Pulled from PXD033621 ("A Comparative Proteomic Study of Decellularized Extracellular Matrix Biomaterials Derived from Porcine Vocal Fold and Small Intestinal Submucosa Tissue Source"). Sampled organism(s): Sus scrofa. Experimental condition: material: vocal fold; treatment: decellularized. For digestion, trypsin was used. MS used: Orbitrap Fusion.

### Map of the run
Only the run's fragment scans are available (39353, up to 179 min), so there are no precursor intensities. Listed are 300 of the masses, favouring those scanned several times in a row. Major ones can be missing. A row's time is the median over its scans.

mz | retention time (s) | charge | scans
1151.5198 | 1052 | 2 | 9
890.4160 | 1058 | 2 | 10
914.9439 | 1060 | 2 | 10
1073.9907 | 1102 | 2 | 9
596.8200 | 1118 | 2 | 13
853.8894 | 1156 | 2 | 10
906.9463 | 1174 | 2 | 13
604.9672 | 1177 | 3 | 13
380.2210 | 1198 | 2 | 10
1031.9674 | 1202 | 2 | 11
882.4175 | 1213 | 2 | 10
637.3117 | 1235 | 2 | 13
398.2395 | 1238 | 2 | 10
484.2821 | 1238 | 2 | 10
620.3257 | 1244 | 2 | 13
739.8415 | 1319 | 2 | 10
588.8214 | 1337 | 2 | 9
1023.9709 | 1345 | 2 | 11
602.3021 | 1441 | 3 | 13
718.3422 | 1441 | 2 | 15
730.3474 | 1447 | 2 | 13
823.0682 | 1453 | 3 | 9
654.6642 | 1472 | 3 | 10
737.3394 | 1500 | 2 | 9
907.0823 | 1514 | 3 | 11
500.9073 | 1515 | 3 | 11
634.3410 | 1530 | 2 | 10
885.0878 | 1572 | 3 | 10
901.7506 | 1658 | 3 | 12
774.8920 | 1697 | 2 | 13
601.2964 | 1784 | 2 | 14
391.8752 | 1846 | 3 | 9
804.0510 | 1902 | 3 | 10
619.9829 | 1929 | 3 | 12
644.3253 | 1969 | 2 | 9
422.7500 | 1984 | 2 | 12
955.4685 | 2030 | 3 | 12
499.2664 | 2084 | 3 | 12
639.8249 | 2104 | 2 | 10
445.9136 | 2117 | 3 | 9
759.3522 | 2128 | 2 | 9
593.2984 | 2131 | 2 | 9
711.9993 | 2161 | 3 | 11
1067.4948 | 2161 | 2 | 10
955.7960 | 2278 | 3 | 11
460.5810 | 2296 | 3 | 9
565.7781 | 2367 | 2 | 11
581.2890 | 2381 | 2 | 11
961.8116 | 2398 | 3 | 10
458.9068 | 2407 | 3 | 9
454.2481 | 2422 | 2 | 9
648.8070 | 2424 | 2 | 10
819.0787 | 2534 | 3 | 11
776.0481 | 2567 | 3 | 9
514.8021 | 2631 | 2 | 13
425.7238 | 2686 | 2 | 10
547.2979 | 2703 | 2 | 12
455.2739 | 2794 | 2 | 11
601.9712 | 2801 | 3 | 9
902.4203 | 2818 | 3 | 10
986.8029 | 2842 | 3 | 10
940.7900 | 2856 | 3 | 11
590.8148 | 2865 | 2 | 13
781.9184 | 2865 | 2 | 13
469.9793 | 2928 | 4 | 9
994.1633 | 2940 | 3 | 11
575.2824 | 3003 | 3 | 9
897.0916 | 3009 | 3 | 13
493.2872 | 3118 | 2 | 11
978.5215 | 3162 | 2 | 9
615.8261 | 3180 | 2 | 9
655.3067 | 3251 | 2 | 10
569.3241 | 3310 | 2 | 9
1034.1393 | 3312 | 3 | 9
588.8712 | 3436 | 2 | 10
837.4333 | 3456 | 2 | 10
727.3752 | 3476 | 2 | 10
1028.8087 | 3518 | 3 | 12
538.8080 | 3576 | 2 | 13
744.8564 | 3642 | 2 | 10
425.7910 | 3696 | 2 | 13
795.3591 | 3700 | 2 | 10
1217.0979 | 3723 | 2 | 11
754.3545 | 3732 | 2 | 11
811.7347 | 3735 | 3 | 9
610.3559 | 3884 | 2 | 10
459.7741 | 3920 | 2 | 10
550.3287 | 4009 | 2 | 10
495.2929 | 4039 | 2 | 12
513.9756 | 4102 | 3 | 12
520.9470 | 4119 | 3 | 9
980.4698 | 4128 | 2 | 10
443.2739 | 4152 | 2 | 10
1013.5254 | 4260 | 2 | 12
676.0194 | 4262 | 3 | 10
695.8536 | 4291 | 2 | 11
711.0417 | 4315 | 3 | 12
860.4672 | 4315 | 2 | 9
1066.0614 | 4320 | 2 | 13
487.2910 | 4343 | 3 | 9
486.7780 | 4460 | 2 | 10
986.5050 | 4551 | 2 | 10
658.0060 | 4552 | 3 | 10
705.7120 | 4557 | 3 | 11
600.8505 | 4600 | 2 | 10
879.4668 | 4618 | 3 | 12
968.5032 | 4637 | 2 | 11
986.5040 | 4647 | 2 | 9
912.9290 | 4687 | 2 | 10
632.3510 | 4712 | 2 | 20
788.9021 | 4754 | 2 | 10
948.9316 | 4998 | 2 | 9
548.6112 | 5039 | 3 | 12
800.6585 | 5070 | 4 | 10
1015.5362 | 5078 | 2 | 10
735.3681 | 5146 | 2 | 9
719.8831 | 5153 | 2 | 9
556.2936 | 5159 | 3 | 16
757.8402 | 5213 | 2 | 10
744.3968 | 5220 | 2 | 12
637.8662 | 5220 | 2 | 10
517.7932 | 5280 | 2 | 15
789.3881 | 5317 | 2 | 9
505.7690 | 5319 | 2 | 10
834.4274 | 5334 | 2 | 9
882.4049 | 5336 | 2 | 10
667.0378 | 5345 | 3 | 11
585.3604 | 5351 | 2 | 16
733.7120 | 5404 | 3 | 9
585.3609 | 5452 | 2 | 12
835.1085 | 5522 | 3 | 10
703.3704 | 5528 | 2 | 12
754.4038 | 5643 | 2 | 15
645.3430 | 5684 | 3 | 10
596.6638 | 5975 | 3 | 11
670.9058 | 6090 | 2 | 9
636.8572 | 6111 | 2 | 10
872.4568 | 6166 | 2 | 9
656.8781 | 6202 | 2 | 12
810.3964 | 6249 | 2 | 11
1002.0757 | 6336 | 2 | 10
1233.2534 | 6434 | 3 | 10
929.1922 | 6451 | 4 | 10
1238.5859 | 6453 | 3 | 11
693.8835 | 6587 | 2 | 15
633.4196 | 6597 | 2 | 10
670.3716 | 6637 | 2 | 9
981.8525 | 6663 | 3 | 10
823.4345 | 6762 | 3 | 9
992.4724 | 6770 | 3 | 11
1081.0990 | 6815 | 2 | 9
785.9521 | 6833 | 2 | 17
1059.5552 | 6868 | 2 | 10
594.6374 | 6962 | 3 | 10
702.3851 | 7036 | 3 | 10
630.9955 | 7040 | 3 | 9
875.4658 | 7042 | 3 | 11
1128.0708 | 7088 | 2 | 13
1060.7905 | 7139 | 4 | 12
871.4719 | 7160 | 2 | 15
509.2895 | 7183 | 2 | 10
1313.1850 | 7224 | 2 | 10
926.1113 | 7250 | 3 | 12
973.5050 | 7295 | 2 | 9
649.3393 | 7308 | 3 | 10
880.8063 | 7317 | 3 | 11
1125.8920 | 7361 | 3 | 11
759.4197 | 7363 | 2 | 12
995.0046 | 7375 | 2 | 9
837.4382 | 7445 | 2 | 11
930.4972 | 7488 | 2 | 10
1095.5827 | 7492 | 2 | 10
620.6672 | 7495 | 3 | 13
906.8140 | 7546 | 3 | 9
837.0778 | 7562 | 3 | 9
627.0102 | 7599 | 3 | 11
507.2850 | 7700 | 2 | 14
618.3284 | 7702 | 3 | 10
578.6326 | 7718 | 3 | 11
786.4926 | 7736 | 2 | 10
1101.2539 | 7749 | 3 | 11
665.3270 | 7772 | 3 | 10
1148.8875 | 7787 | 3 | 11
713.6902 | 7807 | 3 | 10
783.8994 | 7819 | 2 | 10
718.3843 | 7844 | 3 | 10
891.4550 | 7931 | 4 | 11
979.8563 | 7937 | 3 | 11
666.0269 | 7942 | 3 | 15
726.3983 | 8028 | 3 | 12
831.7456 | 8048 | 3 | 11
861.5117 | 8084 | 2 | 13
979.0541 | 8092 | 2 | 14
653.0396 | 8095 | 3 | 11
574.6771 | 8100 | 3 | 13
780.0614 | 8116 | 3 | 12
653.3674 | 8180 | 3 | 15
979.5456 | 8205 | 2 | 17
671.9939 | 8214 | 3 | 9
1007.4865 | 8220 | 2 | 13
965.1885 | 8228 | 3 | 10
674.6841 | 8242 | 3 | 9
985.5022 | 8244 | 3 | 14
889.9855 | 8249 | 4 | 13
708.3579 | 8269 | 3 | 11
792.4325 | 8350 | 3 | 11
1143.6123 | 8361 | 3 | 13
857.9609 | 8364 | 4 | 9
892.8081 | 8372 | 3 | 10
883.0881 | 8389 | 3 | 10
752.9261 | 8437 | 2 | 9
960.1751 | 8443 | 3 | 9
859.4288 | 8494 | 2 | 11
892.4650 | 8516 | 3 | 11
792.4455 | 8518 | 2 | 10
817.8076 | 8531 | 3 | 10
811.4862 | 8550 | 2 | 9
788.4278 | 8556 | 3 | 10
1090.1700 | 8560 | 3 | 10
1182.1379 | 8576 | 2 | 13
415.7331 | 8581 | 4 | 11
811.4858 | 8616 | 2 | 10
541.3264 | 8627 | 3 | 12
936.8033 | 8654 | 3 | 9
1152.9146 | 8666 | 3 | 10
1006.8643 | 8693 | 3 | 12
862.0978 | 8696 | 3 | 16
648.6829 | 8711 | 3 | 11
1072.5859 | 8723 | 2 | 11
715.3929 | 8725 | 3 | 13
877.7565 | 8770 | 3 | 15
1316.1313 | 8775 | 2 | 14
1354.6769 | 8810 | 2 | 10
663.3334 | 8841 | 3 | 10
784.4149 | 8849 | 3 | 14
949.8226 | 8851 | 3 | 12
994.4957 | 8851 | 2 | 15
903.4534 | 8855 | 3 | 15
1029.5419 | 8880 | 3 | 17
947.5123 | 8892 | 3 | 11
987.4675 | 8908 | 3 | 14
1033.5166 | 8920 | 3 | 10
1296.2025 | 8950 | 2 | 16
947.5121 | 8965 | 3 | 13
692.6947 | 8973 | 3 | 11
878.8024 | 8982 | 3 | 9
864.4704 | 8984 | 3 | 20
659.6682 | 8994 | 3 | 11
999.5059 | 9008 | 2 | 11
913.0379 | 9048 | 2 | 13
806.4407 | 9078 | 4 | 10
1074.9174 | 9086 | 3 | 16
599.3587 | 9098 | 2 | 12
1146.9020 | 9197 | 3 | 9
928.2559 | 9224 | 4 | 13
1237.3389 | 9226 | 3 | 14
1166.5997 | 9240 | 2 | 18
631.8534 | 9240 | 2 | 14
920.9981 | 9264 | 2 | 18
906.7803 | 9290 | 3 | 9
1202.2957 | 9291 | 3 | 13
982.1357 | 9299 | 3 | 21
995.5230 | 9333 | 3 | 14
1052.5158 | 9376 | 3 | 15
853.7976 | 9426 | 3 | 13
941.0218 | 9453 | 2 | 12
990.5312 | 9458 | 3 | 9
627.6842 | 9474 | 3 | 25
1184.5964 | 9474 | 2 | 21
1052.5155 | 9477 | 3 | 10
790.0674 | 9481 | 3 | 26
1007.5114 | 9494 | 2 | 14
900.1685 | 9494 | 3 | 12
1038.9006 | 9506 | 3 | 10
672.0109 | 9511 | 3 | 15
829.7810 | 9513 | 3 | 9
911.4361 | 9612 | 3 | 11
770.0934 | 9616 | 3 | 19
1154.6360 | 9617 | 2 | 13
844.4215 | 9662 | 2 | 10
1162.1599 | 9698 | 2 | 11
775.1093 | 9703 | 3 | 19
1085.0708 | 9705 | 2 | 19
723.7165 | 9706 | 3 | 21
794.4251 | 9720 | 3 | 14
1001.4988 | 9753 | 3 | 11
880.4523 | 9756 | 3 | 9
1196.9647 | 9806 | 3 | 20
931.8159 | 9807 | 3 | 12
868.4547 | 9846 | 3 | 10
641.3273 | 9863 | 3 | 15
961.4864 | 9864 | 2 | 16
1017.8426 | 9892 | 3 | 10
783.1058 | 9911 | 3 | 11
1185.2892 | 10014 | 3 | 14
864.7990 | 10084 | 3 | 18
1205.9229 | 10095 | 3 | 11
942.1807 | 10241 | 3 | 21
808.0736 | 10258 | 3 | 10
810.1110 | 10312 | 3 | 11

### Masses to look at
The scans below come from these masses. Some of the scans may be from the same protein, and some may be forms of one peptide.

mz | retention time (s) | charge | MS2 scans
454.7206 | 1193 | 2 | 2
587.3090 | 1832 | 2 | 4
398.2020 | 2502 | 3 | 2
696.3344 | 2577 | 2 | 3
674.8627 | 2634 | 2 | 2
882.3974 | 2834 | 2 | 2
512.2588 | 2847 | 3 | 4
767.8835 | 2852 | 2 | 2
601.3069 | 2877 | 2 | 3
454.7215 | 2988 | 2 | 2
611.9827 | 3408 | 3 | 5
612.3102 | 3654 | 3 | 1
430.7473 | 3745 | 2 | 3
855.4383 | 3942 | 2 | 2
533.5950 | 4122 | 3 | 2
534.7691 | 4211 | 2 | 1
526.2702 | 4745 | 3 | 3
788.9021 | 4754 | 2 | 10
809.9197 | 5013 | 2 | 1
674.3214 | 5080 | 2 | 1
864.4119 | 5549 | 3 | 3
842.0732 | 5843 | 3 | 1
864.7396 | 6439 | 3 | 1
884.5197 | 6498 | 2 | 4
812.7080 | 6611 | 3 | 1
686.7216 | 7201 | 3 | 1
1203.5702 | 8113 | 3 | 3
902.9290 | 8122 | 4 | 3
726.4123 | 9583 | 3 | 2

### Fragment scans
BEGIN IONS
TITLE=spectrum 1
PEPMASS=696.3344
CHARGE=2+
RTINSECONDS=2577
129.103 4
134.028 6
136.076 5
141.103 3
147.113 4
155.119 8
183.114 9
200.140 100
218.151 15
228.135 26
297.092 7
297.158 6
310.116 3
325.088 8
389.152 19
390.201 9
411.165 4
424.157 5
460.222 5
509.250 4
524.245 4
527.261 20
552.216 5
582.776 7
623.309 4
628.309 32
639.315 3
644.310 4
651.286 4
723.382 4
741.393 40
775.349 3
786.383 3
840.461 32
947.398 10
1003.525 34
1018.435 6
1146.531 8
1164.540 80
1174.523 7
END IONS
Candidates, best first:
* NIC(cm)YVITHGDAK (99%)
Interpreted peaks: 147.113 -> y_1 +K; 218.151 -> y_2 +A; 390.201 -> y_4 +GD; 527.261 -> y_5 +H; 628.309 -> y_6 +T; 741.393 -> y_7 +I; 840.461 -> y_8 +V; 1003.525 -> y_9 +Y; 1164.540 -> y_10 +C(cm); 582.776 -> y_10++; 639.315 -> y_11++ +I; 228.135 -> b_2 +NI; 389.152 -> b_3 +C(cm); 552.216 -> b_4 +Y; 651.286 -> b_5 +V; 1174.523 -> b_10; 129.103 -> y_1-H2O; 509.250 -> y_5-H2O; 723.382 -> y_7-H2O; 1146.531 -> y_10-H2O; 200.140 -> a_2; 297.092 -> int C(cm)Y-CO; 310.116 -> int HGD; 325.088 -> int C(cm)Y; 411.165 -> int THGD; 424.157 -> int C(cm)YV; 136.076 -> imm(Y)

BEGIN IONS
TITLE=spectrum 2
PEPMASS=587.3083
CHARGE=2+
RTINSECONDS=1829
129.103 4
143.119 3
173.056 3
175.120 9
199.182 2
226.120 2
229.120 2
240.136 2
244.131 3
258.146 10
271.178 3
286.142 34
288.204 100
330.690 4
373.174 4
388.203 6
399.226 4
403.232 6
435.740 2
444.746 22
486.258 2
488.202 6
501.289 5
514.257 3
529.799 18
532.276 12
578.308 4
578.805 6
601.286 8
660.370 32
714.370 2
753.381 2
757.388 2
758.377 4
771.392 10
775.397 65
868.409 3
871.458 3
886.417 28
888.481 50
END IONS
Candidates, best first:
* DGIIDKEDLR (99%)
Interpreted peaks: 175.120 -> y_1 +R; 288.204 -> y_2 +L; 403.232 -> y_3 +D; 532.276 -> y_4 +E; 660.370 -> y_5 +K; 330.690 -> y_5++; 775.397 -> y_6 +D; 388.203 -> y_6++; 888.481 -> y_7 +I; 444.746 -> y_7++; 501.289 -> y_8++ +I; 529.799 -> y_9++ +G; 173.056 -> b_2 +DG; 286.142 -> b_3 +I; 399.226 -> b_4 +I; 514.257 -> b_5 +D; 771.392 -> b_7 +KE; 886.417 -> b_8 +D; 271.178 -> y_2-NH3; 757.388 -> y_6-H2O; 758.377 -> y_6-NH3; 871.458 -> y_7-NH3; 435.740 -> y_7-H2O++; 753.381 -> b_7-H2O; 868.409 -> b_8-H2O; 258.146 -> a_3; 486.258 -> a_5; 578.308 -> prec-H2O++; 578.805 -> prec-NH3++; 229.120 -> int ID; 244.131 -> int DK; 373.174 -> int DKE; 488.202 -> int DKED

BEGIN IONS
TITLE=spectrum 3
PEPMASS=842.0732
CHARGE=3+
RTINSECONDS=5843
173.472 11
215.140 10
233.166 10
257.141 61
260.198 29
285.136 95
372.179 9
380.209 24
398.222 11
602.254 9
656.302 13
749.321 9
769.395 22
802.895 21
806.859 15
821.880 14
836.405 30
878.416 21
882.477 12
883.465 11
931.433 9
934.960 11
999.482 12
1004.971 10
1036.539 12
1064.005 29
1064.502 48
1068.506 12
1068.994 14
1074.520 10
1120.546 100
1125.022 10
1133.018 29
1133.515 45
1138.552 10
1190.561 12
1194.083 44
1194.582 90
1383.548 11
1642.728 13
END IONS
Candidates, best first:
* HFLEELLTTQC(cm)DRFSQEEIK (99%)
Interpreted peaks: 260.198 -> y_2 +IK; 1036.539 -> y_8; 1642.728 -> y_13; 821.880 -> y_13++; 878.416 -> y_14++ +L; 934.960 -> y_15++ +L; 999.482 -> y_16++ +E; 1064.005 -> y_17++ +E; 1120.546 -> y_18++ +L; 1194.083 -> y_19++ +F; 285.136 -> b_2 +HF; 398.222 -> b_3 +L; 656.302 -> b_5 +EE; 769.395 -> b_6 +L; 882.477 -> b_7 +L; 1068.506 -> b_17++; 1133.018 -> b_18++ +E; 380.209 -> b_3-H2O; 931.433 -> b_15-NH3++; 257.141 -> a_2; 836.405 -> prec-NH3+++; 215.140 -> int LT; 372.179 -> int LEE; 1064.502 -> y_17++ iso1; 1133.515 -> b_18++ iso1; 1194.582 -> y_19++ iso1

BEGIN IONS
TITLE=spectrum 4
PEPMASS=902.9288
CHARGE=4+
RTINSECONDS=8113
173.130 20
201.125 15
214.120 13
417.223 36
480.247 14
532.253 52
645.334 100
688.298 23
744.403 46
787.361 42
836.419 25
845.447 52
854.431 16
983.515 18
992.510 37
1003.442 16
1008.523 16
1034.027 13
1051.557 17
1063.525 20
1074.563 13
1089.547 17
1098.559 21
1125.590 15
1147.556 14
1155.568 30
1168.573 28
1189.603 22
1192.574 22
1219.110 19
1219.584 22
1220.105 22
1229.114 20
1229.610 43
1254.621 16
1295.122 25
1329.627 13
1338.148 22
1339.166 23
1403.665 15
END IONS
Candidates, best first:
* AAAEGSSNVFSMFDQTQIQEFKEAFTVIDQNR (90%)
Interpreted peaks: 417.223 -> y_3 +QNR; 532.253 -> y_4 +D; 645.334 -> y_5 +I; 744.403 -> y_6 +V; 845.447 -> y_7 +T; 992.510 -> y_8 +F; 1192.574 -> y_10 +EA; 983.515 -> y_16++; 1034.027 -> y_17++ +T; 1155.568 -> y_19++ +DQ; 1229.114 -> y_20++ +F; 1338.148 -> y_22++ +SM; 214.120 -> b_3 +AAA; 688.298 -> b_8; 787.361 -> b_9 +V; 854.431 -> y_14-NH3++; 1089.547 -> y_18-NH3++; 1220.105 -> y_20-H2O++; 1329.627 -> y_22-NH3++; 1003.442 -> b_11-H2O; 173.130 -> int TV-CO; 201.125 -> int TV; 1229.610 -> y_20++ iso1

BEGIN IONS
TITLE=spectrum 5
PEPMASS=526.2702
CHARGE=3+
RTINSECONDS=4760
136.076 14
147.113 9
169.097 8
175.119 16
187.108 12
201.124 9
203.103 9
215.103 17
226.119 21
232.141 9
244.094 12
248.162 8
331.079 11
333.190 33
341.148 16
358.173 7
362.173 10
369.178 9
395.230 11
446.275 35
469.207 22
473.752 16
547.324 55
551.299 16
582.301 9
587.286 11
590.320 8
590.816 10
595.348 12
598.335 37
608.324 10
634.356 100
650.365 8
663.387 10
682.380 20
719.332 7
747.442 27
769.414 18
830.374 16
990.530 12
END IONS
Candidates, best first:
* VDFPQDQLSTLTGR (99%)
Interpreted peaks: 175.119 -> y_1 +R; 232.141 -> y_2 +G; 333.190 -> y_3 +T; 446.275 -> y_4 +L; 547.324 -> y_5 +T; 634.356 -> y_6 +S; 747.442 -> y_7 +L; 990.530 -> y_9 +DQ; 608.324 -> y_11++ +PQ; 215.103 -> b_2 +VD; 362.173 -> b_3 +F; 587.286 -> b_5 +PQ; 830.374 -> b_7 +DQ; 187.108 -> a_2; 201.124 -> int LS; 226.119 -> int PQ; 244.094 -> int QD; 341.148 -> int PQD; 469.207 -> int PQDQ

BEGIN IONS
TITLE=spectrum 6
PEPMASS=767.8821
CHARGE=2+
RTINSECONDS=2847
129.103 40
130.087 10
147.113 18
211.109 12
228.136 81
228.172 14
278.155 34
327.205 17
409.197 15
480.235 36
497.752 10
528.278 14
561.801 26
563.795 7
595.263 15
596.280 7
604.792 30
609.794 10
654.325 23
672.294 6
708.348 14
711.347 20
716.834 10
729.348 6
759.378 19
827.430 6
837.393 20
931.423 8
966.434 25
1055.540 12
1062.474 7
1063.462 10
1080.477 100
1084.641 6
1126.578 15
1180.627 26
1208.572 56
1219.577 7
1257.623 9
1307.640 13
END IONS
Candidates, best first:
* LNVKNEELDAMMK (99%)
Interpreted peaks: 147.113 -> y_1 +K; 278.155 -> y_2 +M; 409.197 -> y_3 +M; 480.235 -> y_4 +A; 595.263 -> y_5 +D; 708.348 -> y_6 +L; 837.393 -> y_7 +E; 966.434 -> y_8 +E; 1080.477 -> y_9 +N; 1208.572 -> y_10 +K; 604.792 -> y_10++; 1307.640 -> y_11 +V; 654.325 -> y_11++; 711.347 -> y_12++ +N; 228.136 -> b_2 +LN; 327.205 -> b_3 +V; 827.430 -> b_7; 1055.540 -> b_9 +LD; 528.278 -> b_9++; 1126.578 -> b_10 +A; 563.795 -> b_10++; 1257.623 -> b_11 +M; 129.103 -> y_1-H2O; 130.087 -> y_1-NH3; 1062.474 -> y_9-H2O; 1063.462 -> y_9-NH3; 596.280 -> y_10-NH3++; 211.109 -> b_2-NH3; 759.378 -> prec-NH3++; 228.172 -> int VK

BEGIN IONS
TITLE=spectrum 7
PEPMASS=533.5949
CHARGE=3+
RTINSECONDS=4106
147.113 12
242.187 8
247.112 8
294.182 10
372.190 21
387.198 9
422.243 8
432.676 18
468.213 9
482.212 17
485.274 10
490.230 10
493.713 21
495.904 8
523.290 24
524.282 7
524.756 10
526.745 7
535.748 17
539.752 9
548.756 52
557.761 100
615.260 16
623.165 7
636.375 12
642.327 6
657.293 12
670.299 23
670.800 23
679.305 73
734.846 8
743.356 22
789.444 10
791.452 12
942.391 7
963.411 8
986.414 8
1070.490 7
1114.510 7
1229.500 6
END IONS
Candidates, best first:
* LKGADPEDVITGAFK with a calcium ion in place of two protons (+37.947 Da); the site is not settled (90%)
Interpreted peaks: 147.113 -> y_1 +K; 294.182 -> y_2 +F; 422.243 -> y_4 +GA; 523.290 -> y_5 +T; 636.375 -> y_6 +I; 1114.510 -> y_10; 557.761 -> y_10++; 679.305 -> y_13++ +GAD; 743.356 -> y_14++ +K; 495.904 -> y_14+++; 242.187 -> b_2 +LK; 485.274 -> b_5 +GAD; 432.676 -> b_8++ +PED(ca); 963.411 -> b_9 +V; 482.212 -> b_9++; 548.756 -> y_10-H2O++; 670.299 -> y_13-H2O++; 670.800 -> y_13-NH3++; 734.846 -> y_14-NH3++; 372.190 -> int KGAD

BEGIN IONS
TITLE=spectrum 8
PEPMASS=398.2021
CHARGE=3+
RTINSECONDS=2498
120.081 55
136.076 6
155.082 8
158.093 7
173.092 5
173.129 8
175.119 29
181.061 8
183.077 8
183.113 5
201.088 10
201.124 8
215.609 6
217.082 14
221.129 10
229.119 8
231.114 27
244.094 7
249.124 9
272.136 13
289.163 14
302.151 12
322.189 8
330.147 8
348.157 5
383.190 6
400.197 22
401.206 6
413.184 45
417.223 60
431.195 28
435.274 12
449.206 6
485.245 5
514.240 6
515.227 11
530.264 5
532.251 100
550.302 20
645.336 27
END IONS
Against scan 4, the neutral mass is about 2416.10 Da lighter. Shared peaks include that scan's y_3, y_4 and y_5.
Candidates, best first:
* EAFTVIDQNR (99%)
Interpreted peaks: 175.119 -> y_1 +R; 289.163 -> y_2 +N; 417.223 -> y_3 +Q; 532.251 -> y_4 +D; 645.336 -> y_5 +I; 201.088 -> b_2 +EA; 348.157 -> b_3 +F; 449.206 -> b_4 +T; 158.093 -> y_1-NH3; 272.136 -> y_2-NH3; 400.197 -> y_3-NH3; 514.240 -> y_4-H2O; 515.227 -> y_4-NH3; 183.077 -> b_2-H2O; 330.147 -> b_3-H2O; 431.195 -> b_4-H2O; 530.264 -> b_5-H2O; 173.092 -> a_2; 173.129 -> int TV-CO; 183.113 -> int TV-H2O; 201.124 -> int TV; 221.129 -> int FT-CO; 229.119 -> int ID; 231.114 -> int FT-H2O; 244.094 -> int DQ; 249.124 -> int FT; 120.081 -> imm(F)

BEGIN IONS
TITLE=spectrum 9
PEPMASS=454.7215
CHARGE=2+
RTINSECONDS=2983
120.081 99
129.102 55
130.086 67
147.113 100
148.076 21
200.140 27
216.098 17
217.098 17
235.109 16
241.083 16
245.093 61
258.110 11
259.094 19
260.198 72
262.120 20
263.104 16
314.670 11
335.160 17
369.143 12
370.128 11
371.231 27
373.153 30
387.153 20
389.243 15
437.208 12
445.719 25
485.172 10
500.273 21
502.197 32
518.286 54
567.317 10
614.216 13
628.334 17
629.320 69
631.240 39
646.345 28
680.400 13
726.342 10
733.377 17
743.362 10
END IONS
Candidates, best first:
* (fo)-FSQEEIK (85%)
Interpreted peaks: 147.113 -> y_1 +K; 260.198 -> y_2 +I; 389.243 -> y_3 +E; 518.286 -> y_4 +E; 646.345 -> y_5 +Q; 733.377 -> y_6 +S; 263.104 -> b_2 +(fo)-FS; 129.102 -> y_1-H2O; 130.086 -> y_1-NH3; 371.231 -> y_3-H2O; 500.273 -> y_4-H2O; 628.334 -> y_5-H2O; 629.320 -> y_5-NH3; 314.670 -> y_5-H2O++; 245.093 -> b_2-H2O; 373.153 -> b_3-H2O; 502.197 -> b_4-H2O; 631.240 -> b_5-H2O; 148.076 -> a_1; 235.109 -> a_2; 445.719 -> prec-H2O++; 216.098 -> int SQ; 241.083 -> int EE-H2O; 258.110 -> int QE; 259.094 -> int EE; 369.143 -> int QEE-H2O; 387.153 -> int QEE; 120.081 -> imm(F)

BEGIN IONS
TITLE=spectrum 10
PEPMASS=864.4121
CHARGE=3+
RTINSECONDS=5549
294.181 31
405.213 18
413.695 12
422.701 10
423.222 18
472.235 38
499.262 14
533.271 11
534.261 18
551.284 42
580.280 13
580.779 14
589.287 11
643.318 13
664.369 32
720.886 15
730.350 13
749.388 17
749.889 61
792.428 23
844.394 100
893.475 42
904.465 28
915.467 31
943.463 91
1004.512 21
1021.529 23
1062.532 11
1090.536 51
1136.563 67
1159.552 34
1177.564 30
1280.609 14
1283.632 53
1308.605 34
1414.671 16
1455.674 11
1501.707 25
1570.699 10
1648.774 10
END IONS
Candidates, best first:
* RAAAEGSSNVFSMFDQTQIQEFK (99%)
Interpreted peaks: 294.181 -> y_2 +FK; 423.222 -> y_3 +E; 551.284 -> y_4 +Q; 664.369 -> y_5 +I; 792.428 -> y_6 +Q; 893.475 -> y_7 +T; 1021.529 -> y_8 +Q; 1136.563 -> y_9 +D; 1283.632 -> y_10 +F; 1414.671 -> y_11 +M; 1501.707 -> y_12 +S; 1648.774 -> y_13 +F; 499.262 -> b_5; 643.318 -> b_7 +GS; 730.350 -> b_8 +S; 844.394 -> b_9 +N; 422.701 -> b_9++; 943.463 -> b_10 +V; 472.235 -> b_10++; 1090.536 -> b_11 +F; 1177.564 -> b_12 +S; 589.287 -> b_12++; 1308.605 -> b_13 +M; 1455.674 -> b_14 +F; 1570.699 -> b_15 +D; 405.213 -> y_3-H2O; 533.271 -> y_4-H2O; 534.261 -> y_4-NH3; 1004.512 -> y_8-NH3; 413.695 -> b_9-H2O++; 1159.552 -> b_12-H2O; 580.280 -> b_12-H2O++; 915.467 -> a_10; 1062.532 -> a_11; 1280.609 -> a_13; 580.779 -> b_12-H2O++ iso1

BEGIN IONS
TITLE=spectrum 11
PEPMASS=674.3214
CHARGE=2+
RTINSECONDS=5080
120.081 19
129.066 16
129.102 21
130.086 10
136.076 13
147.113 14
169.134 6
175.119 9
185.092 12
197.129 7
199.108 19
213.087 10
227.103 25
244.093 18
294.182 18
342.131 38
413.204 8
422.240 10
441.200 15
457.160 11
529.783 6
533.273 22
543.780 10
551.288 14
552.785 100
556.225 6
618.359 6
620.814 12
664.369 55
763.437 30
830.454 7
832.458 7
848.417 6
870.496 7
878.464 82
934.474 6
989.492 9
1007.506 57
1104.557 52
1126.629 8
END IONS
Against scan 7, this peptide measures about 251.13 Da lighter. The peaks in common include that scan's y_1, y_2 and y_4.
Candidates, best first:
* GADPEDVIT(fo)GAFK (90%)
Interpreted peaks: 147.113 -> y_1 +K; 294.182 -> y_2 +F; 422.240 -> y_4 +GA; 551.288 -> y_5 +T(fo); 664.369 -> y_6 +I; 763.437 -> y_7 +V; 878.464 -> y_8 +D; 1007.506 -> y_9 +E; 1104.557 -> y_10 +P; 552.785 -> y_10++; 129.066 -> b_2 +GA; 244.093 -> b_3 +D; 129.102 -> y_1-H2O; 130.086 -> y_1-NH3; 533.273 -> y_5-H2O; 989.492 -> y_9-H2O; 543.780 -> y_10-H2O++; 185.092 -> int DP-CO; 199.108 -> int PE-CO; 213.087 -> int DP; 227.103 -> int PE; 342.131 -> int DPE; 441.200 -> int PEDV; 457.160 -> int DPED; 120.081 -> imm(F)

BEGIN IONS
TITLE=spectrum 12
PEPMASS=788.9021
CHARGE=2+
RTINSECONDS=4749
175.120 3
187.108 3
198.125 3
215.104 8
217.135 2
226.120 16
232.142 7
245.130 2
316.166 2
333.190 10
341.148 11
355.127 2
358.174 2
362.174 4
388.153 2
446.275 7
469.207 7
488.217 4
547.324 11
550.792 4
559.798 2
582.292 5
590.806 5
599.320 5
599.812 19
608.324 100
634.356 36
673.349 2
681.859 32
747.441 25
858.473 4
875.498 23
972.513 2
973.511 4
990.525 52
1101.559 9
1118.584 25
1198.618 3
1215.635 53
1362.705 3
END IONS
The same neutral mass as scan 5, in a different charge state and at about the same time. The peaks in common include that scan's y_2, y_3, y_4, y_5, y_6, y_7, y_9 and y_11++.
Candidates, best first:
* VDFPQDQLSTLTGR (99%)
Interpreted peaks: 175.120 -> y_1 +R; 232.142 -> y_2 +G; 333.190 -> y_3 +T; 446.275 -> y_4 +L; 547.324 -> y_5 +T; 634.356 -> y_6 +S; 747.441 -> y_7 +L; 875.498 -> y_8 +Q; 990.525 -> y_9 +D; 1118.584 -> y_10 +Q; 559.798 -> y_10++; 1215.635 -> y_11 +P; 608.324 -> y_11++; 1362.705 -> y_12 +F; 681.859 -> y_12++; 215.104 -> b_2 +VD; 362.174 -> b_3 +F; 316.166 -> y_3-NH3; 858.473 -> y_8-NH3; 972.513 -> y_9-H2O; 1101.559 -> y_10-NH3; 550.792 -> y_10-H2O++; 1198.618 -> y_11-NH3; 599.320 -> y_11-H2O++; 599.812 -> y_11-NH3++; 673.349 -> y_12-NH3++; 187.108 -> a_2; 198.125 -> int PQ-CO; 217.135 -> int FP-CO; 226.120 -> int PQ; 245.130 -> int FP; 341.148 -> int PQD; 469.207 -> int PQDQ; 488.217 -> int DFPQ; 582.292 -> int PQDQL

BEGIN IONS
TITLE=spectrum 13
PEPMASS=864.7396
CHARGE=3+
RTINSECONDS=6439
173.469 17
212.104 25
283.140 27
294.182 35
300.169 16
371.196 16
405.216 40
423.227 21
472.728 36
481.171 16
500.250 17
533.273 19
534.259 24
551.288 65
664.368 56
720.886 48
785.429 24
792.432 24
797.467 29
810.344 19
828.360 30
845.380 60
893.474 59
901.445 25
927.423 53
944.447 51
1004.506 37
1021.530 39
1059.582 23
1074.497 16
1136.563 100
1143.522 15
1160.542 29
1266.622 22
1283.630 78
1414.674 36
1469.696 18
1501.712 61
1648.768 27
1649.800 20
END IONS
Relative to scan 10, this peptide measures about 0.98 Da heavier. Recurring here: that scan's y_6, y_7, y_8, y_9, y_10, y_11, y_12 and y_13. Moved by the same mass, divided by the ion's charge: scan 10's b_5 to 500.250, b_9 to 845.380, b_10 to 944.447, b_10++ to 472.728.
Candidates, best first:
* R(cit)AAAEGSSNVFSMFDQTQIQEFK (90%)
Interpreted peaks: 294.182 -> y_2 +FK; 423.227 -> y_3 +E; 551.288 -> y_4 +Q; 664.368 -> y_5 +I; 792.432 -> y_6 +Q; 893.474 -> y_7 +T; 1021.530 -> y_8 +Q; 1136.563 -> y_9 +D; 1283.630 -> y_10 +F; 1414.674 -> y_11 +M; 1501.712 -> y_12 +S; 1648.768 -> y_13 +F; 300.169 -> b_3 +R(cit)AA; 500.250 -> b_5 +AE; 845.380 -> b_9; 944.447 -> b_10 +V; 472.728 -> b_10++; 405.216 -> y_3-H2O; 533.273 -> y_4-H2O; 534.259 -> y_4-NH3; 1004.506 -> y_8-NH3; 1266.622 -> y_10-NH3; 212.104 -> b_2-NH3; 283.140 -> b_3-NH3; 828.360 -> b_9-NH3; 927.423 -> b_10-NH3; 1074.497 -> b_11-NH3; 1160.542 -> b_12-H2O; 371.196 -> int IQE

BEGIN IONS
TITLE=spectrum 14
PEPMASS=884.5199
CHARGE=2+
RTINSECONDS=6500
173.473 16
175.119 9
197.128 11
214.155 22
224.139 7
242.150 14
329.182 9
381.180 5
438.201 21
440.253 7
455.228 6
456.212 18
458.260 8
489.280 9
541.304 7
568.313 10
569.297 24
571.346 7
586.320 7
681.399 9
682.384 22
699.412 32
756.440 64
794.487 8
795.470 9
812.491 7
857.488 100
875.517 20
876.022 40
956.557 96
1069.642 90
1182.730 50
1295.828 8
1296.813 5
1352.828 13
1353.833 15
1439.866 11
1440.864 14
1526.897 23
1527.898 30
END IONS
Candidates, best first:
* QLSSGLLLVTGPLSLNR (99%)
Interpreted peaks: 175.119 -> y_1 +R; 489.280 -> y_4 +SLN; 756.440 -> y_7 +GPL; 857.488 -> y_8 +T; 956.557 -> y_9 +V; 1182.730 -> y_11 +LL; 1295.828 -> y_12 +L; 1352.828 -> y_13 +G; 1439.866 -> y_14 +S; 1526.897 -> y_15 +S; 242.150 -> b_2 +QL; 329.182 -> b_3 +S; 586.320 -> b_6 +SGL; 699.412 -> b_7 +L; 812.491 -> b_8 +L; 1069.642 -> b_11 +VTG; 224.139 -> b_2-H2O; 455.228 -> b_5-H2O; 456.212 -> b_5-NH3; 568.313 -> b_6-H2O; 569.297 -> b_6-NH3; 681.399 -> b_7-H2O; 682.384 -> b_7-NH3; 794.487 -> b_8-H2O; 795.470 -> b_8-NH3; 214.155 -> a_2; 875.517 -> prec-H2O++; 876.022 -> prec-NH3++; 1353.833 -> y_13 iso1; 1440.864 -> y_14 iso1; 1527.898 -> y_15 iso1

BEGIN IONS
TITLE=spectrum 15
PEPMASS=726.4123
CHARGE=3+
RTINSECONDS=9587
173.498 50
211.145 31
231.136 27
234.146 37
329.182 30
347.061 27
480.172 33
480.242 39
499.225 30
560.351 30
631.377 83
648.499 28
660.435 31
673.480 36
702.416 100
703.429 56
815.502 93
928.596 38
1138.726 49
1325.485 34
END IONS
Candidates, best first:
* VTQLASYFEPLILAAVGVASK (90%)
Interpreted peaks: 234.146 -> y_2 +SK; 231.136 -> y_5++ +GVA; 560.351 -> y_6 +V; 631.377 -> y_7 +A; 702.416 -> y_8 +A; 815.502 -> y_9 +L; 928.596 -> y_10 +I; 1138.726 -> y_12 +PL; 329.182 -> b_3 +VTQ; 211.145 -> int PL

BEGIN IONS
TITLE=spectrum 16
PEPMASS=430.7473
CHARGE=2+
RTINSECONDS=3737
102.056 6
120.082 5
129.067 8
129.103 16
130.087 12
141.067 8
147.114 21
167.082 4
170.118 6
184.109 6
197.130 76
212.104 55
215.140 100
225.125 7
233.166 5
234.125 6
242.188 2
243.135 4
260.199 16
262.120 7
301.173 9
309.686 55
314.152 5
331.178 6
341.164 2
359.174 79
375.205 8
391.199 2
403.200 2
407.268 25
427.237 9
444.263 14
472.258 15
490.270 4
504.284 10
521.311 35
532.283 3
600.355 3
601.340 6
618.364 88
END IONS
Candidates, best first:
* ELPNFLK (99%)
Interpreted peaks: 147.114 -> y_1 +K; 260.199 -> y_2 +L; 407.268 -> y_3 +F; 521.311 -> y_4 +N; 618.364 -> y_5 +P; 309.686 -> y_5++; 243.135 -> b_2 +EL; 129.103 -> y_1-H2O; 130.087 -> y_1-NH3; 242.188 -> y_2-H2O; 504.284 -> y_4-NH3; 601.340 -> y_5-NH3; 301.173 -> y_5-NH3++; 225.125 -> b_2-H2O; 102.056 -> a_1; 215.140 -> a_2; 184.109 -> int PN-CO; 212.104 -> int PN; 234.125 -> int NF-CO; 262.120 -> int NF; 359.174 -> int PNF; 375.205 -> int NFL; 472.258 -> int LPNF; 120.082 -> imm(F)

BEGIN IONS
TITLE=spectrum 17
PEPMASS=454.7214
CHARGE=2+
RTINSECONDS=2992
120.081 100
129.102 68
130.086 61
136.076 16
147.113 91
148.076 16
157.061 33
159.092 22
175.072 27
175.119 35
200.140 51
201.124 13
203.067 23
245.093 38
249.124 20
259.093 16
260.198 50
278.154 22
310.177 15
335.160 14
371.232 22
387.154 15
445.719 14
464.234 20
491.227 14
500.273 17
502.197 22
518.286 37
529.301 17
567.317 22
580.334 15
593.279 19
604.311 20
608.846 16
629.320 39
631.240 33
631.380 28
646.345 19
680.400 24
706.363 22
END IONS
Same precursor as scan 9 and at about the same time. Recurring here: scan 9's y_1, y_2, y_4 and y_5.
Candidates, best first:
* (fo)-FSQEEIK (85%)
Interpreted peaks: 147.113 -> y_1 +K; 260.198 -> y_2 +I; 518.286 -> y_4 +EE; 646.345 -> y_5 +Q; 129.102 -> y_1-H2O; 130.086 -> y_1-NH3; 371.232 -> y_3-H2O; 500.273 -> y_4-H2O; 629.320 -> y_5-NH3; 245.093 -> b_2-H2O; 502.197 -> b_4-H2O; 631.240 -> b_5-H2O; 148.076 -> a_1; 445.719 -> prec-H2O++; 259.093 -> int EE; 387.154 -> int QEE; 120.081 -> imm(F)

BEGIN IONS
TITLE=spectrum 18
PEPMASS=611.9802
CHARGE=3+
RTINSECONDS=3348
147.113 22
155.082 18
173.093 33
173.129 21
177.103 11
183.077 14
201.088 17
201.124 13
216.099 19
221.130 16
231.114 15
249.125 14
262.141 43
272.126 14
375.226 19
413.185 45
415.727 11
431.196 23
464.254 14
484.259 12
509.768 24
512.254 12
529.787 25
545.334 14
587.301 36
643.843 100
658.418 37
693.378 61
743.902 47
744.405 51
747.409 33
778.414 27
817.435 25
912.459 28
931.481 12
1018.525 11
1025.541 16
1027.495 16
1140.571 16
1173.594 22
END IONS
Candidates, best first:
* EAFTVIDQNRDGIIDK (99%)
Interpreted peaks: 147.113 -> y_1 +K; 262.141 -> y_2 +D; 375.226 -> y_3 +I; 545.334 -> y_5 +GI; 529.787 -> y_9++; 1173.594 -> y_10 +D; 587.301 -> y_10++; 643.843 -> y_11++ +I; 693.378 -> y_12++ +V; 743.902 -> y_13++ +T; 817.435 -> y_14++ +F; 201.088 -> b_2 +EA; 183.077 -> b_2-H2O; 431.196 -> b_4-H2O; 173.093 -> a_2; 173.129 -> int TV-CO; 201.124 -> int TV; 221.130 -> int FT-CO; 231.114 -> int FT-H2O; 249.125 -> int FT; 744.405 -> y_13++ iso1

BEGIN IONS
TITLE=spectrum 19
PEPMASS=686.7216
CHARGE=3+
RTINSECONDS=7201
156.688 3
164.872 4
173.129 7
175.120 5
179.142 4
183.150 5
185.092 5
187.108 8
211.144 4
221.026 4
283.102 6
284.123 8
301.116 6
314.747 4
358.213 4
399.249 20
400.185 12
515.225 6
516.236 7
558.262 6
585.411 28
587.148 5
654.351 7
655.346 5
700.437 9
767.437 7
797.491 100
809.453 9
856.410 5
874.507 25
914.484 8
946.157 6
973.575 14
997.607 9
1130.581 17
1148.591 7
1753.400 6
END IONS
Candidates, best first:
* EKLDSVIEFSIPDALLIR (90%)
Interpreted peaks: 175.120 -> y_1 +R; 585.411 -> y_5; 700.437 -> y_6 +D; 797.491 -> y_7 +P; 399.249 -> y_7++; 997.607 -> y_9 +SI; 914.484 -> b_8; 1148.591 -> b_10 +FS; 654.351 -> b_6-H2O; 767.437 -> b_7-H2O; 1130.581 -> b_10-H2O; 183.150 -> int IP-CO; 187.108 -> int SV; 211.144 -> int IP; 284.123 -> int PDA

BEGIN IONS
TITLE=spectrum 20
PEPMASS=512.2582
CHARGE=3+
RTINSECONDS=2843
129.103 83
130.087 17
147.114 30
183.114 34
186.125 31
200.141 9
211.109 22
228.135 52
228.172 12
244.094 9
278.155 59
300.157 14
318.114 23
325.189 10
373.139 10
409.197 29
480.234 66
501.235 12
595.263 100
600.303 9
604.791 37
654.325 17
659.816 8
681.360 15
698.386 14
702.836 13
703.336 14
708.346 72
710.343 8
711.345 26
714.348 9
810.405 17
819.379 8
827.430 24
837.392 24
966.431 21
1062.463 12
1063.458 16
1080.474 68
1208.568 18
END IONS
The same neutral mass as scan 6, at another charge and at about the same time. Shared peaks include that scan's y_6, y_7, y_8, y_9, y_10, y_10++, y_11++ and y_12++.
Candidates, best first:
* LNVKNEELDAMMK (99%)
Interpreted peaks: 147.114 -> y_1 +K; 278.155 -> y_2 +M; 409.197 -> y_3 +M; 480.234 -> y_4 +A; 595.263 -> y_5 +D; 708.346 -> y_6 +L; 837.392 -> y_7 +E; 966.431 -> y_8 +E; 1080.474 -> y_9 +N; 1208.568 -> y_10 +K; 604.791 -> y_10++; 654.325 -> y_11++ +V; 711.345 -> y_12++ +N; 228.135 -> b_2 +LN; 698.386 -> b_6; 827.430 -> b_7 +E; 129.103 -> y_1-H2O; 130.087 -> y_1-NH3; 819.379 -> y_7-H2O; 1062.463 -> y_9-H2O; 1063.458 -> y_9-NH3; 702.836 -> y_12-NH3++; 211.109 -> b_2-NH3; 681.360 -> b_6-NH3; 810.405 -> b_7-NH3; 200.141 -> a_2; 228.172 -> int VK; 244.094 -> int NE; 300.157 -> int LDA; 318.114 -> int DAM; 373.139 -> int NEE; 501.235 -> int KNEE; 703.336 -> y_12-NH3++ iso1

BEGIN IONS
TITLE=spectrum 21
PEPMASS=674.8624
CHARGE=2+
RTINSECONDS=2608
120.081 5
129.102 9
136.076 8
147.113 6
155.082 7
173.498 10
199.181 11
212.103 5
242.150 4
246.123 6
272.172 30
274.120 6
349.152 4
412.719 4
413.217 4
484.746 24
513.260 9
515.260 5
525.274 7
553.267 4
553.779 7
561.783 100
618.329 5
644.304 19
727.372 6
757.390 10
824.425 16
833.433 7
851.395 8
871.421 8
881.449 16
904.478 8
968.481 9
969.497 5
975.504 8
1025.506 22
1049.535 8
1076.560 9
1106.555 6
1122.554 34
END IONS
Candidates, best first:
* IIPGPNLENEPR (99%)
Interpreted peaks: 272.172 -> y_2 +PR; 515.260 -> y_4 +NE; 644.304 -> y_5 +E; 757.390 -> y_6 +L; 871.421 -> y_7 +N; 968.481 -> y_8 +P; 484.746 -> y_8++; 1025.506 -> y_9 +G; 513.260 -> y_9++; 1122.554 -> y_10 +P; 561.783 -> y_10++; 618.329 -> y_11++ +I; 553.267 -> y_10-NH3++; 199.181 -> a_2; 155.082 -> int PG; 212.103 -> int PN

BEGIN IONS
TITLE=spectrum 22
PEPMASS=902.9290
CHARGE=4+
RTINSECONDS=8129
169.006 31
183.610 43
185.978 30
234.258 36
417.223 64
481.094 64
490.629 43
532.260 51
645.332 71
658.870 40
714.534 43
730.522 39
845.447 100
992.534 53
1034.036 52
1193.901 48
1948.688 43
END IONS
Same precursor as scan 4 and at about the same time. Shared peaks include scan 4's y_3, y_4, y_5, y_7 and y_17++.
Candidates, best first:
* AAAEGSSNVFSMFDQTQIQEFKEAFTVIDQNR (60%)
Interpreted peaks: 417.223 -> y_3 +QNR; 532.260 -> y_4 +D; 645.332 -> y_5 +I; 845.447 -> y_7 +TV; 992.534 -> y_8 +F; 1034.036 -> y_17++

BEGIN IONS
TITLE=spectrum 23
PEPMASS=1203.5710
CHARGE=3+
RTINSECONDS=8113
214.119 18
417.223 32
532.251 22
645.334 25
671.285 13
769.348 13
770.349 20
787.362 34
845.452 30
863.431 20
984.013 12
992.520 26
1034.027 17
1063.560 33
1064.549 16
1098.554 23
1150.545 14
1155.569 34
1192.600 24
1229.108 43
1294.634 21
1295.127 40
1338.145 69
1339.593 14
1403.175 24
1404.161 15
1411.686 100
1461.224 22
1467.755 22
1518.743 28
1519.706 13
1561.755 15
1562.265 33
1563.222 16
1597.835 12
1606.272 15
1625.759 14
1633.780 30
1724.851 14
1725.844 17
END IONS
Same neutral mass as scan 4, in a different charge state and at about the same time. Shared peaks include scan 4's y_5, y_7, y_8, y_10, y_17++, y_19++, y_20++ and y_22++.
Candidates, best first:
* AAAEGSSNVFSMFDQTQIQEFKEAFTVIDQNR (99%)
Interpreted peaks: 417.223 -> y_3 +QNR; 532.251 -> y_4 +D; 645.334 -> y_5 +I; 845.452 -> y_7 +TV; 992.520 -> y_8 +F; 1063.560 -> y_9 +A; 1192.600 -> y_10 +E; 1467.755 -> y_12 +FK; 1724.851 -> y_14 +QE; 1034.027 -> y_17++ +TQI; 1155.569 -> y_19++ +DQ; 1229.108 -> y_20++ +F; 1294.634 -> y_21++ +M; 1338.145 -> y_22++ +S; 1411.686 -> y_23++ +F; 1461.224 -> y_24++ +V; 1561.755 -> y_26++ +SN; 1633.780 -> y_28++ +GS; 214.119 -> b_3 +AAA; 787.362 -> b_9; 1403.175 -> y_23-NH3++; 769.348 -> b_9-H2O; 1295.127 -> y_21++ iso1; 1562.265 -> y_26++ iso1; 1725.844 -> y_14 iso1

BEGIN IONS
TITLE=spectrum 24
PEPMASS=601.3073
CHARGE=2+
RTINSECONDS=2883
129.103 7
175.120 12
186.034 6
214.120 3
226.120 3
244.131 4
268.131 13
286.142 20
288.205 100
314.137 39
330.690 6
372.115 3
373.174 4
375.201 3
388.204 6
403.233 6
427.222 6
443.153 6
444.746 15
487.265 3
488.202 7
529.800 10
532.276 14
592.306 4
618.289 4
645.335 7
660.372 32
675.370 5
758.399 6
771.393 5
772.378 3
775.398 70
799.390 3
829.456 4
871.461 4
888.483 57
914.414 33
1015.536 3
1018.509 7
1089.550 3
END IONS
Compared with scan 2, the neutral mass is about 28.00 Da heavier. Shared peaks include scan 2's y_4, y_5, y_5++, y_6, y_6++, y_7, y_7++ and y_9++. Shifted by that mass: that scan's b_3 to 314.137, b_4 to 427.222, b_7 to 799.390, b_8 to 914.414.
Candidates, best first:
* (fo)-DGIIDKEDLR (90%)
Interpreted peaks: 175.120 -> y_1 +R; 288.205 -> y_2 +L; 403.233 -> y_3 +D; 532.276 -> y_4 +E; 660.372 -> y_5 +K; 330.690 -> y_5++; 775.398 -> y_6 +D; 388.204 -> y_6++; 888.483 -> y_7 +I; 444.746 -> y_7++; 529.800 -> y_9++ +GI; 314.137 -> b_3 +(fo)-DGI; 427.222 -> b_4 +I; 799.390 -> b_7 +DKE; 914.414 -> b_8 +D; 871.461 -> y_7-NH3; 286.142 -> a_3; 771.393 -> a_7; 592.306 -> prec-H2O++; 244.131 -> int DK; 373.174 -> int DKE; 488.202 -> int DKED

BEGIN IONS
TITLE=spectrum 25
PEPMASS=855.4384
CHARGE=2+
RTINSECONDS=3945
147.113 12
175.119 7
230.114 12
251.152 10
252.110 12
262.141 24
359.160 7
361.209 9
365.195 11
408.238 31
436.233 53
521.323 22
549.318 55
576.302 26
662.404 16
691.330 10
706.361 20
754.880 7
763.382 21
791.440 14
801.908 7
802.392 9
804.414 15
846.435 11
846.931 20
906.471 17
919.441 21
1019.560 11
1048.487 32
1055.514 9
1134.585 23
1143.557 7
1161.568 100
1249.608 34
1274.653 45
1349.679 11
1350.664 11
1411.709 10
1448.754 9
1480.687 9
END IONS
Candidates, best first:
* AINHILEDLDTNVDK (99%)
Interpreted peaks: 147.113 -> y_1 +K; 262.141 -> y_2 +D; 361.209 -> y_3 +V; 576.302 -> y_5 +TN; 691.330 -> y_6 +D; 804.414 -> y_7 +L; 919.441 -> y_8 +D; 1048.487 -> y_9 +E; 1161.568 -> y_10 +L; 1274.653 -> y_11 +I; 1411.709 -> y_12 +H; 706.361 -> y_12++; 763.382 -> y_13++ +N; 436.233 -> b_4; 549.318 -> b_5 +I; 662.404 -> b_6 +L; 791.440 -> b_7 +E; 906.471 -> b_8 +D; 1019.560 -> b_9 +L; 1134.585 -> b_10 +D; 1349.679 -> b_12 +TN; 1448.754 -> b_13 +V; 1143.557 -> y_10-H2O; 408.238 -> a_4; 521.323 -> a_5; 846.435 -> prec-H2O++; 846.931 -> prec-NH3++; 251.152 -> int HI; 252.110 -> int NH; 365.195 -> int INH

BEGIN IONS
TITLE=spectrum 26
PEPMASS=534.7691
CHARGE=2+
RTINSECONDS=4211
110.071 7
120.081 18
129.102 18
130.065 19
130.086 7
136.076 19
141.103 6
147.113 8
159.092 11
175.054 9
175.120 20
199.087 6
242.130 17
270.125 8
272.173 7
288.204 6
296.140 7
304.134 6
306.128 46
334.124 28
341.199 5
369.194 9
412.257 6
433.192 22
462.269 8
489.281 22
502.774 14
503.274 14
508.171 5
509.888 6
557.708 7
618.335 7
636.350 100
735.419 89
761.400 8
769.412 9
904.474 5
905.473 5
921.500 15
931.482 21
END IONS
Candidates, best first:
* M(ox)WVFSNLR (99%)
Interpreted peaks: 175.120 -> y_1 +R; 288.204 -> y_2 +L; 489.281 -> y_4 +SN; 636.350 -> y_5 +F; 735.419 -> y_6 +V; 921.500 -> y_7 +W; 334.124 -> b_2 +M(ox)W; 433.192 -> b_3 +V; 618.335 -> y_5-H2O; 904.474 -> y_7-NH3; 270.125 -> b_2-CH4SO; 369.194 -> b_3-CH4SO; 306.128 -> a_2; 502.774 -> prec-CH4SO++; 120.081 -> imm(F); 159.092 -> imm(W); 503.274 -> prec-CH4SO++ iso1; 905.473 -> y_7-NH3 iso1

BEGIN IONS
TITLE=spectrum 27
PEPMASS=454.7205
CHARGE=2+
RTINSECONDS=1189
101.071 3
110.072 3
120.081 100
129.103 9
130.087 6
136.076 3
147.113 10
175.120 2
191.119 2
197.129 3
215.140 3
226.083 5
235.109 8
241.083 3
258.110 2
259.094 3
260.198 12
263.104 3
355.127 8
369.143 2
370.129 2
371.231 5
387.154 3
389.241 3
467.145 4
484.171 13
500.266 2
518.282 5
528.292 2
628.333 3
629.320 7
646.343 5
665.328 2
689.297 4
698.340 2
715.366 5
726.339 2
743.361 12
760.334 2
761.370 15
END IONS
Same precursor as scan 17, but 30 min earlier. A modification may sit on another residue here, which would move the fragments between the two sites. The peaks in common include that scan's y_1, y_2, y_4 and y_5.
Candidates, best first:
* FS(fo)QEEIK (85%)
Interpreted peaks: 147.113 -> y_1 +K; 260.198 -> y_2 +I; 389.241 -> y_3 +E; 518.282 -> y_4 +E; 646.343 -> y_5 +Q; 761.370 -> y_6 +S(fo); 263.104 -> b_2 +FS(fo); 129.103 -> y_1-H2O; 130.087 -> y_1-NH3; 371.231 -> y_3-H2O; 628.333 -> y_5-H2O; 629.320 -> y_5-NH3; 743.361 -> y_6-H2O; 235.109 -> a_2; 241.083 -> int EE-H2O; 258.110 -> int QE; 259.094 -> int EE; 369.143 -> int QEE-H2O; 387.154 -> int QEE; 101.071 -> imm(Q); 120.081 -> imm(F)

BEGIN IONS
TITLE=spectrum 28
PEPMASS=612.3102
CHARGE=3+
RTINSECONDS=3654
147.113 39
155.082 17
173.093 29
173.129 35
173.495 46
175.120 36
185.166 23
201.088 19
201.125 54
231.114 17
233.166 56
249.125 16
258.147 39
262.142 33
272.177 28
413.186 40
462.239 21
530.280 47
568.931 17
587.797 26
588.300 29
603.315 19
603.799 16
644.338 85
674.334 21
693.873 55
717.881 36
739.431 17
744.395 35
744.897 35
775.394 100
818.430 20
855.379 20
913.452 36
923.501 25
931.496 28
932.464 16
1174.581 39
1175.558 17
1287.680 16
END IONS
Against scan 18, this peptide measures about 0.99 Da heavier. Recurring here: that scan's b_2, y_1 and y_2. Shifted by that mass, divided by the ion's charge: that scan's y_9++ to 530.280, y_10 to 1174.581, y_10++ to 587.797, y_11++ to 644.338, y_12++ to 693.873.
Candidates, best first:
* EAFTVIDQN(deam)RDGIIDK (85%)
Interpreted peaks: 147.113 -> y_1 +K; 262.142 -> y_2 +D; 931.496 -> y_8; 530.280 -> y_9++ +Q; 1174.581 -> y_10 +D; 587.797 -> y_10++; 1287.680 -> y_11 +I; 644.338 -> y_11++; 693.873 -> y_12++ +V; 744.395 -> y_13++ +T; 201.088 -> b_2 +EA; 588.300 -> b_10++; 173.093 -> a_2; 744.897 -> y_13++ iso1

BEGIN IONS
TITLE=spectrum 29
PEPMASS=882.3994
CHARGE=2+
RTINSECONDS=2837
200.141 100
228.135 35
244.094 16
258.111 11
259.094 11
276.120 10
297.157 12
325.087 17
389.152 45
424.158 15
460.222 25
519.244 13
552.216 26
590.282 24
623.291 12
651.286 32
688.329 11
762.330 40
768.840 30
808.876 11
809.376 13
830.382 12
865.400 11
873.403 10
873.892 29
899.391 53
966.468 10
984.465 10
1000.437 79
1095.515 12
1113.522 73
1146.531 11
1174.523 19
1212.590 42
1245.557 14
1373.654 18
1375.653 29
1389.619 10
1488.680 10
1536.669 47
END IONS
Against scan 1, the neutral mass is about 372.13 Da heavier. Shared peaks include that scan's b_2, b_3, b_4, b_5 and b_10. Shifted by that mass: scan 1's y_1 to 519.244 (y_4 here), y_2 to 590.282 (y_5 here), y_4 to 762.330 (y_7 here), y_5 to 899.391 (y_8 here), y_6 to 1000.437 (y_9 here).
Candidates, best first:
* NIC(cm)YVITHGDAKDQE (99%)
Interpreted peaks: 276.120 -> y_2 +QE; 519.244 -> y_4 +KD; 590.282 -> y_5 +A; 762.330 -> y_7 +GD; 899.391 -> y_8 +H; 1000.437 -> y_9 +T; 1113.522 -> y_10 +I; 1212.590 -> y_11 +V; 1375.653 -> y_12 +Y; 688.329 -> y_12++; 1536.669 -> y_13 +C(cm); 768.840 -> y_13++; 228.135 -> b_2 +NI; 389.152 -> b_3 +C(cm); 552.216 -> b_4 +Y; 651.286 -> b_5 +V; 1174.523 -> b_10; 1245.557 -> b_11 +A; 623.291 -> b_11++; 1373.654 -> b_12 +K; 1488.680 -> b_13 +D; 808.876 -> b_14++ +Q; 258.111 -> y_2-H2O; 259.094 -> y_2-NH3; 1095.515 -> y_10-H2O; 984.465 -> b_8-H2O; 200.141 -> a_2; 1146.531 -> a_10; 873.403 -> prec-H2O++; 873.892 -> prec-NH3++; 244.094 -> int DQ; 325.087 -> int C(cm)Y; 424.158 -> int C(cm)YV; 809.376 -> b_14++ iso1

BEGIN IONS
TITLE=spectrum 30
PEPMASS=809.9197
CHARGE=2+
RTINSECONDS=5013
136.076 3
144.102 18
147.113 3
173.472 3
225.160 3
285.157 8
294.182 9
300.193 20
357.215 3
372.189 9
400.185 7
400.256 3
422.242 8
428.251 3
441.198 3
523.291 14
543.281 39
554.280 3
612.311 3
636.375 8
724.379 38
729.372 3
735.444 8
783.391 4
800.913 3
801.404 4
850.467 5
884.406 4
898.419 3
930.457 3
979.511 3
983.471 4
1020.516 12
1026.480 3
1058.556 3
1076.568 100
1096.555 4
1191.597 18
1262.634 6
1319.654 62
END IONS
Candidates, best first:
* LK(cm)GADPEDVITGAFK (50%)
Interpreted peaks: 147.113 -> y_1 +K; 294.182 -> y_2 +F; 422.242 -> y_4 +GA; 523.291 -> y_5 +T; 636.375 -> y_6 +I; 735.444 -> y_7 +V; 850.467 -> y_8 +D; 979.511 -> y_9 +E; 1076.568 -> y_10 +P; 1191.597 -> y_11 +D; 1262.634 -> y_12 +A; 1319.654 -> y_13 +G; 300.193 -> b_2 +LK(cm); 357.215 -> b_3 +G; 428.251 -> b_4 +A; 543.281 -> b_5 +D; 884.406 -> b_8 +PED; 983.471 -> b_9 +V; 1096.555 -> b_10 +I; 1058.556 -> y_10-H2O; 400.256 -> a_4; 800.913 -> prec-H2O++; 801.404 -> prec-NH3++; 441.198 -> int PEDV

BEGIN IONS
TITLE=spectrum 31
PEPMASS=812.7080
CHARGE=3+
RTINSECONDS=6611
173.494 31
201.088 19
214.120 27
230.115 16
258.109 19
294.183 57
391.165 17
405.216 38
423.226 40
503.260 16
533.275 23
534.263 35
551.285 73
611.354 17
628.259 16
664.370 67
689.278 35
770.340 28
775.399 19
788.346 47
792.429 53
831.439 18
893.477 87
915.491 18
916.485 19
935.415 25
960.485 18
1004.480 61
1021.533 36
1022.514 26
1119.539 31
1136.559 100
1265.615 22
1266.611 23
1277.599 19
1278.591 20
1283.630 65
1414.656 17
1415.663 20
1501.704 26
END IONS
Relative to scan 13, the neutral mass is about 156.09 Da lighter. Shared peaks include that scan's y_4, y_5, y_6, y_7, y_8, y_9, y_10 and y_12. Shifted by that mass: scan 13's b_9 to 689.278 (b_8 here), b_10 to 788.346 (b_9 here).
Candidates, best first:
* AAAEGSSN(deam)VFSMFDQTQIQEFK (95%)
Interpreted peaks: 294.183 -> y_2 +FK; 423.226 -> y_3 +E; 551.285 -> y_4 +Q; 664.370 -> y_5 +I; 792.429 -> y_6 +Q; 893.477 -> y_7 +T; 1021.533 -> y_8 +Q; 1136.559 -> y_9 +D; 1283.630 -> y_10 +F; 1501.704 -> y_12 +SM; 214.120 -> b_3 +AAA; 689.278 -> b_8; 788.346 -> b_9 +V; 935.415 -> b_10 +F; 405.216 -> y_3-H2O; 533.275 -> y_4-H2O; 534.263 -> y_4-NH3; 775.399 -> y_6-NH3; 1119.539 -> y_9-NH3; 1265.615 -> y_10-H2O; 1266.611 -> y_10-NH3; 770.340 -> b_9-H2O; 201.088 -> int AE; 230.115 -> int QT; 258.109 -> int QE; 391.165 -> int FDQ

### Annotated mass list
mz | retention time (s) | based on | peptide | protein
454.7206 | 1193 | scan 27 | FS(fo)QEEIK | HUMMLC2B
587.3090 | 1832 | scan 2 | DGIIDKEDLR | HUMMLC2B
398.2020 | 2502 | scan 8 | EAFTVIDQNR | HUMMLC2B
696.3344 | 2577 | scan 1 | NIC(cm)YVITHGDAK | HUMMLC2B
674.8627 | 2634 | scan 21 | IIPGPNLENEPR | GOLM2
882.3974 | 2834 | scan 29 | NIC(cm)YVITHGDAKDQE | HUMMLC2B
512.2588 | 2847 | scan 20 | LNVKNEELDAMMK | HUMMLC2B
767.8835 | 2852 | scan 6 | LNVKNEELDAMMK | HUMMLC2B
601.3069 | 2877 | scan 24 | (fo)-DGIIDKEDLR | HUMMLC2B
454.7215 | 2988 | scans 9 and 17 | (fo)-FSQEEIK | HUMMLC2B
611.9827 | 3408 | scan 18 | EAFTVIDQNRDGIIDK | HUMMLC2B
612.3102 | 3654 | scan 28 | EAFTVIDQN(deam)RDGIIDK | HUMMLC2B
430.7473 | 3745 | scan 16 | ELPNFLK | Protein S100-A9 (A0A8D1FV20)
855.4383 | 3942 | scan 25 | AINHILEDLDTNVDK | Protein S100-A9 (A0A8D1FV20)
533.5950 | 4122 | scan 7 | LKGADPEDVITGAFK and a calcium ion in place of two protons (+37.947 Da), position not fixed by the fragments | HUMMLC2B
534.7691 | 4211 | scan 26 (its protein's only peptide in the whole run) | M(ox)WVFSNLR | LY6G6C (rests on one peptide)
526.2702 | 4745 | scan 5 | VDFPQDQLSTLTGR | MDH2
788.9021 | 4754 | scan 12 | VDFPQDQLSTLTGR | MDH2
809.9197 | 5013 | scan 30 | LK(cm)GADPEDVITGAFK (only a guess) | HUMMLC2B, if the peptide is right
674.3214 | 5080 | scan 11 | GADPEDVIT(fo)GAFK | HUMMLC2B
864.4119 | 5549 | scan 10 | RAAAEGSSNVFSMFDQTQIQEFK | HUMMLC2B
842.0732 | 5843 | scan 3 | HFLEELLTTQC(cm)DRFSQEEIK | HUMMLC2B
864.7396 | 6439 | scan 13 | R(cit)AAAEGSSNVFSMFDQTQIQEFK | HUMMLC2B
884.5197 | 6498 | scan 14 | QLSSGLLLVTGPLSLNR | RPL6
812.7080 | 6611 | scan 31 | AAAEGSSN(deam)VFSMFDQTQIQEFK | HUMMLC2B
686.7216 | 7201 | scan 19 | EKLDSVIEFSIPDALLIR | AK2
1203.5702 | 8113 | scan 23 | AAAEGSSNVFSMFDQTQIQEFKEAFTVIDQNR | HUMMLC2B
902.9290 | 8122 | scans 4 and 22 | AAAEGSSNVFSMFDQTQIQEFKEAFTVIDQNR | HUMMLC2B
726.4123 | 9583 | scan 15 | VTQLASYFEPLILAAVGVASK | a variant or close relative of TLN1

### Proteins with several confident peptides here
- Scans 1, 2, 3, 4, 6, 7, 8, 9, 10, 11, 13, 17, 18, 20, 23, 24, 27, 28, 29 and 31: 13 peptides of HUMMLC2B (HUMMLC2B, A1XQT5). These scans cover residues 9-51, 60-72, 91-105, 118-137 and 155-169 of its 169 residues. Scans 22 and 30 may belong here too.
- Scans 16 and 25: 2 peptides of Protein S100-A9 (A0A8D1FV20). These scans cover residues 122-128 and 136-150 of its 222 residues.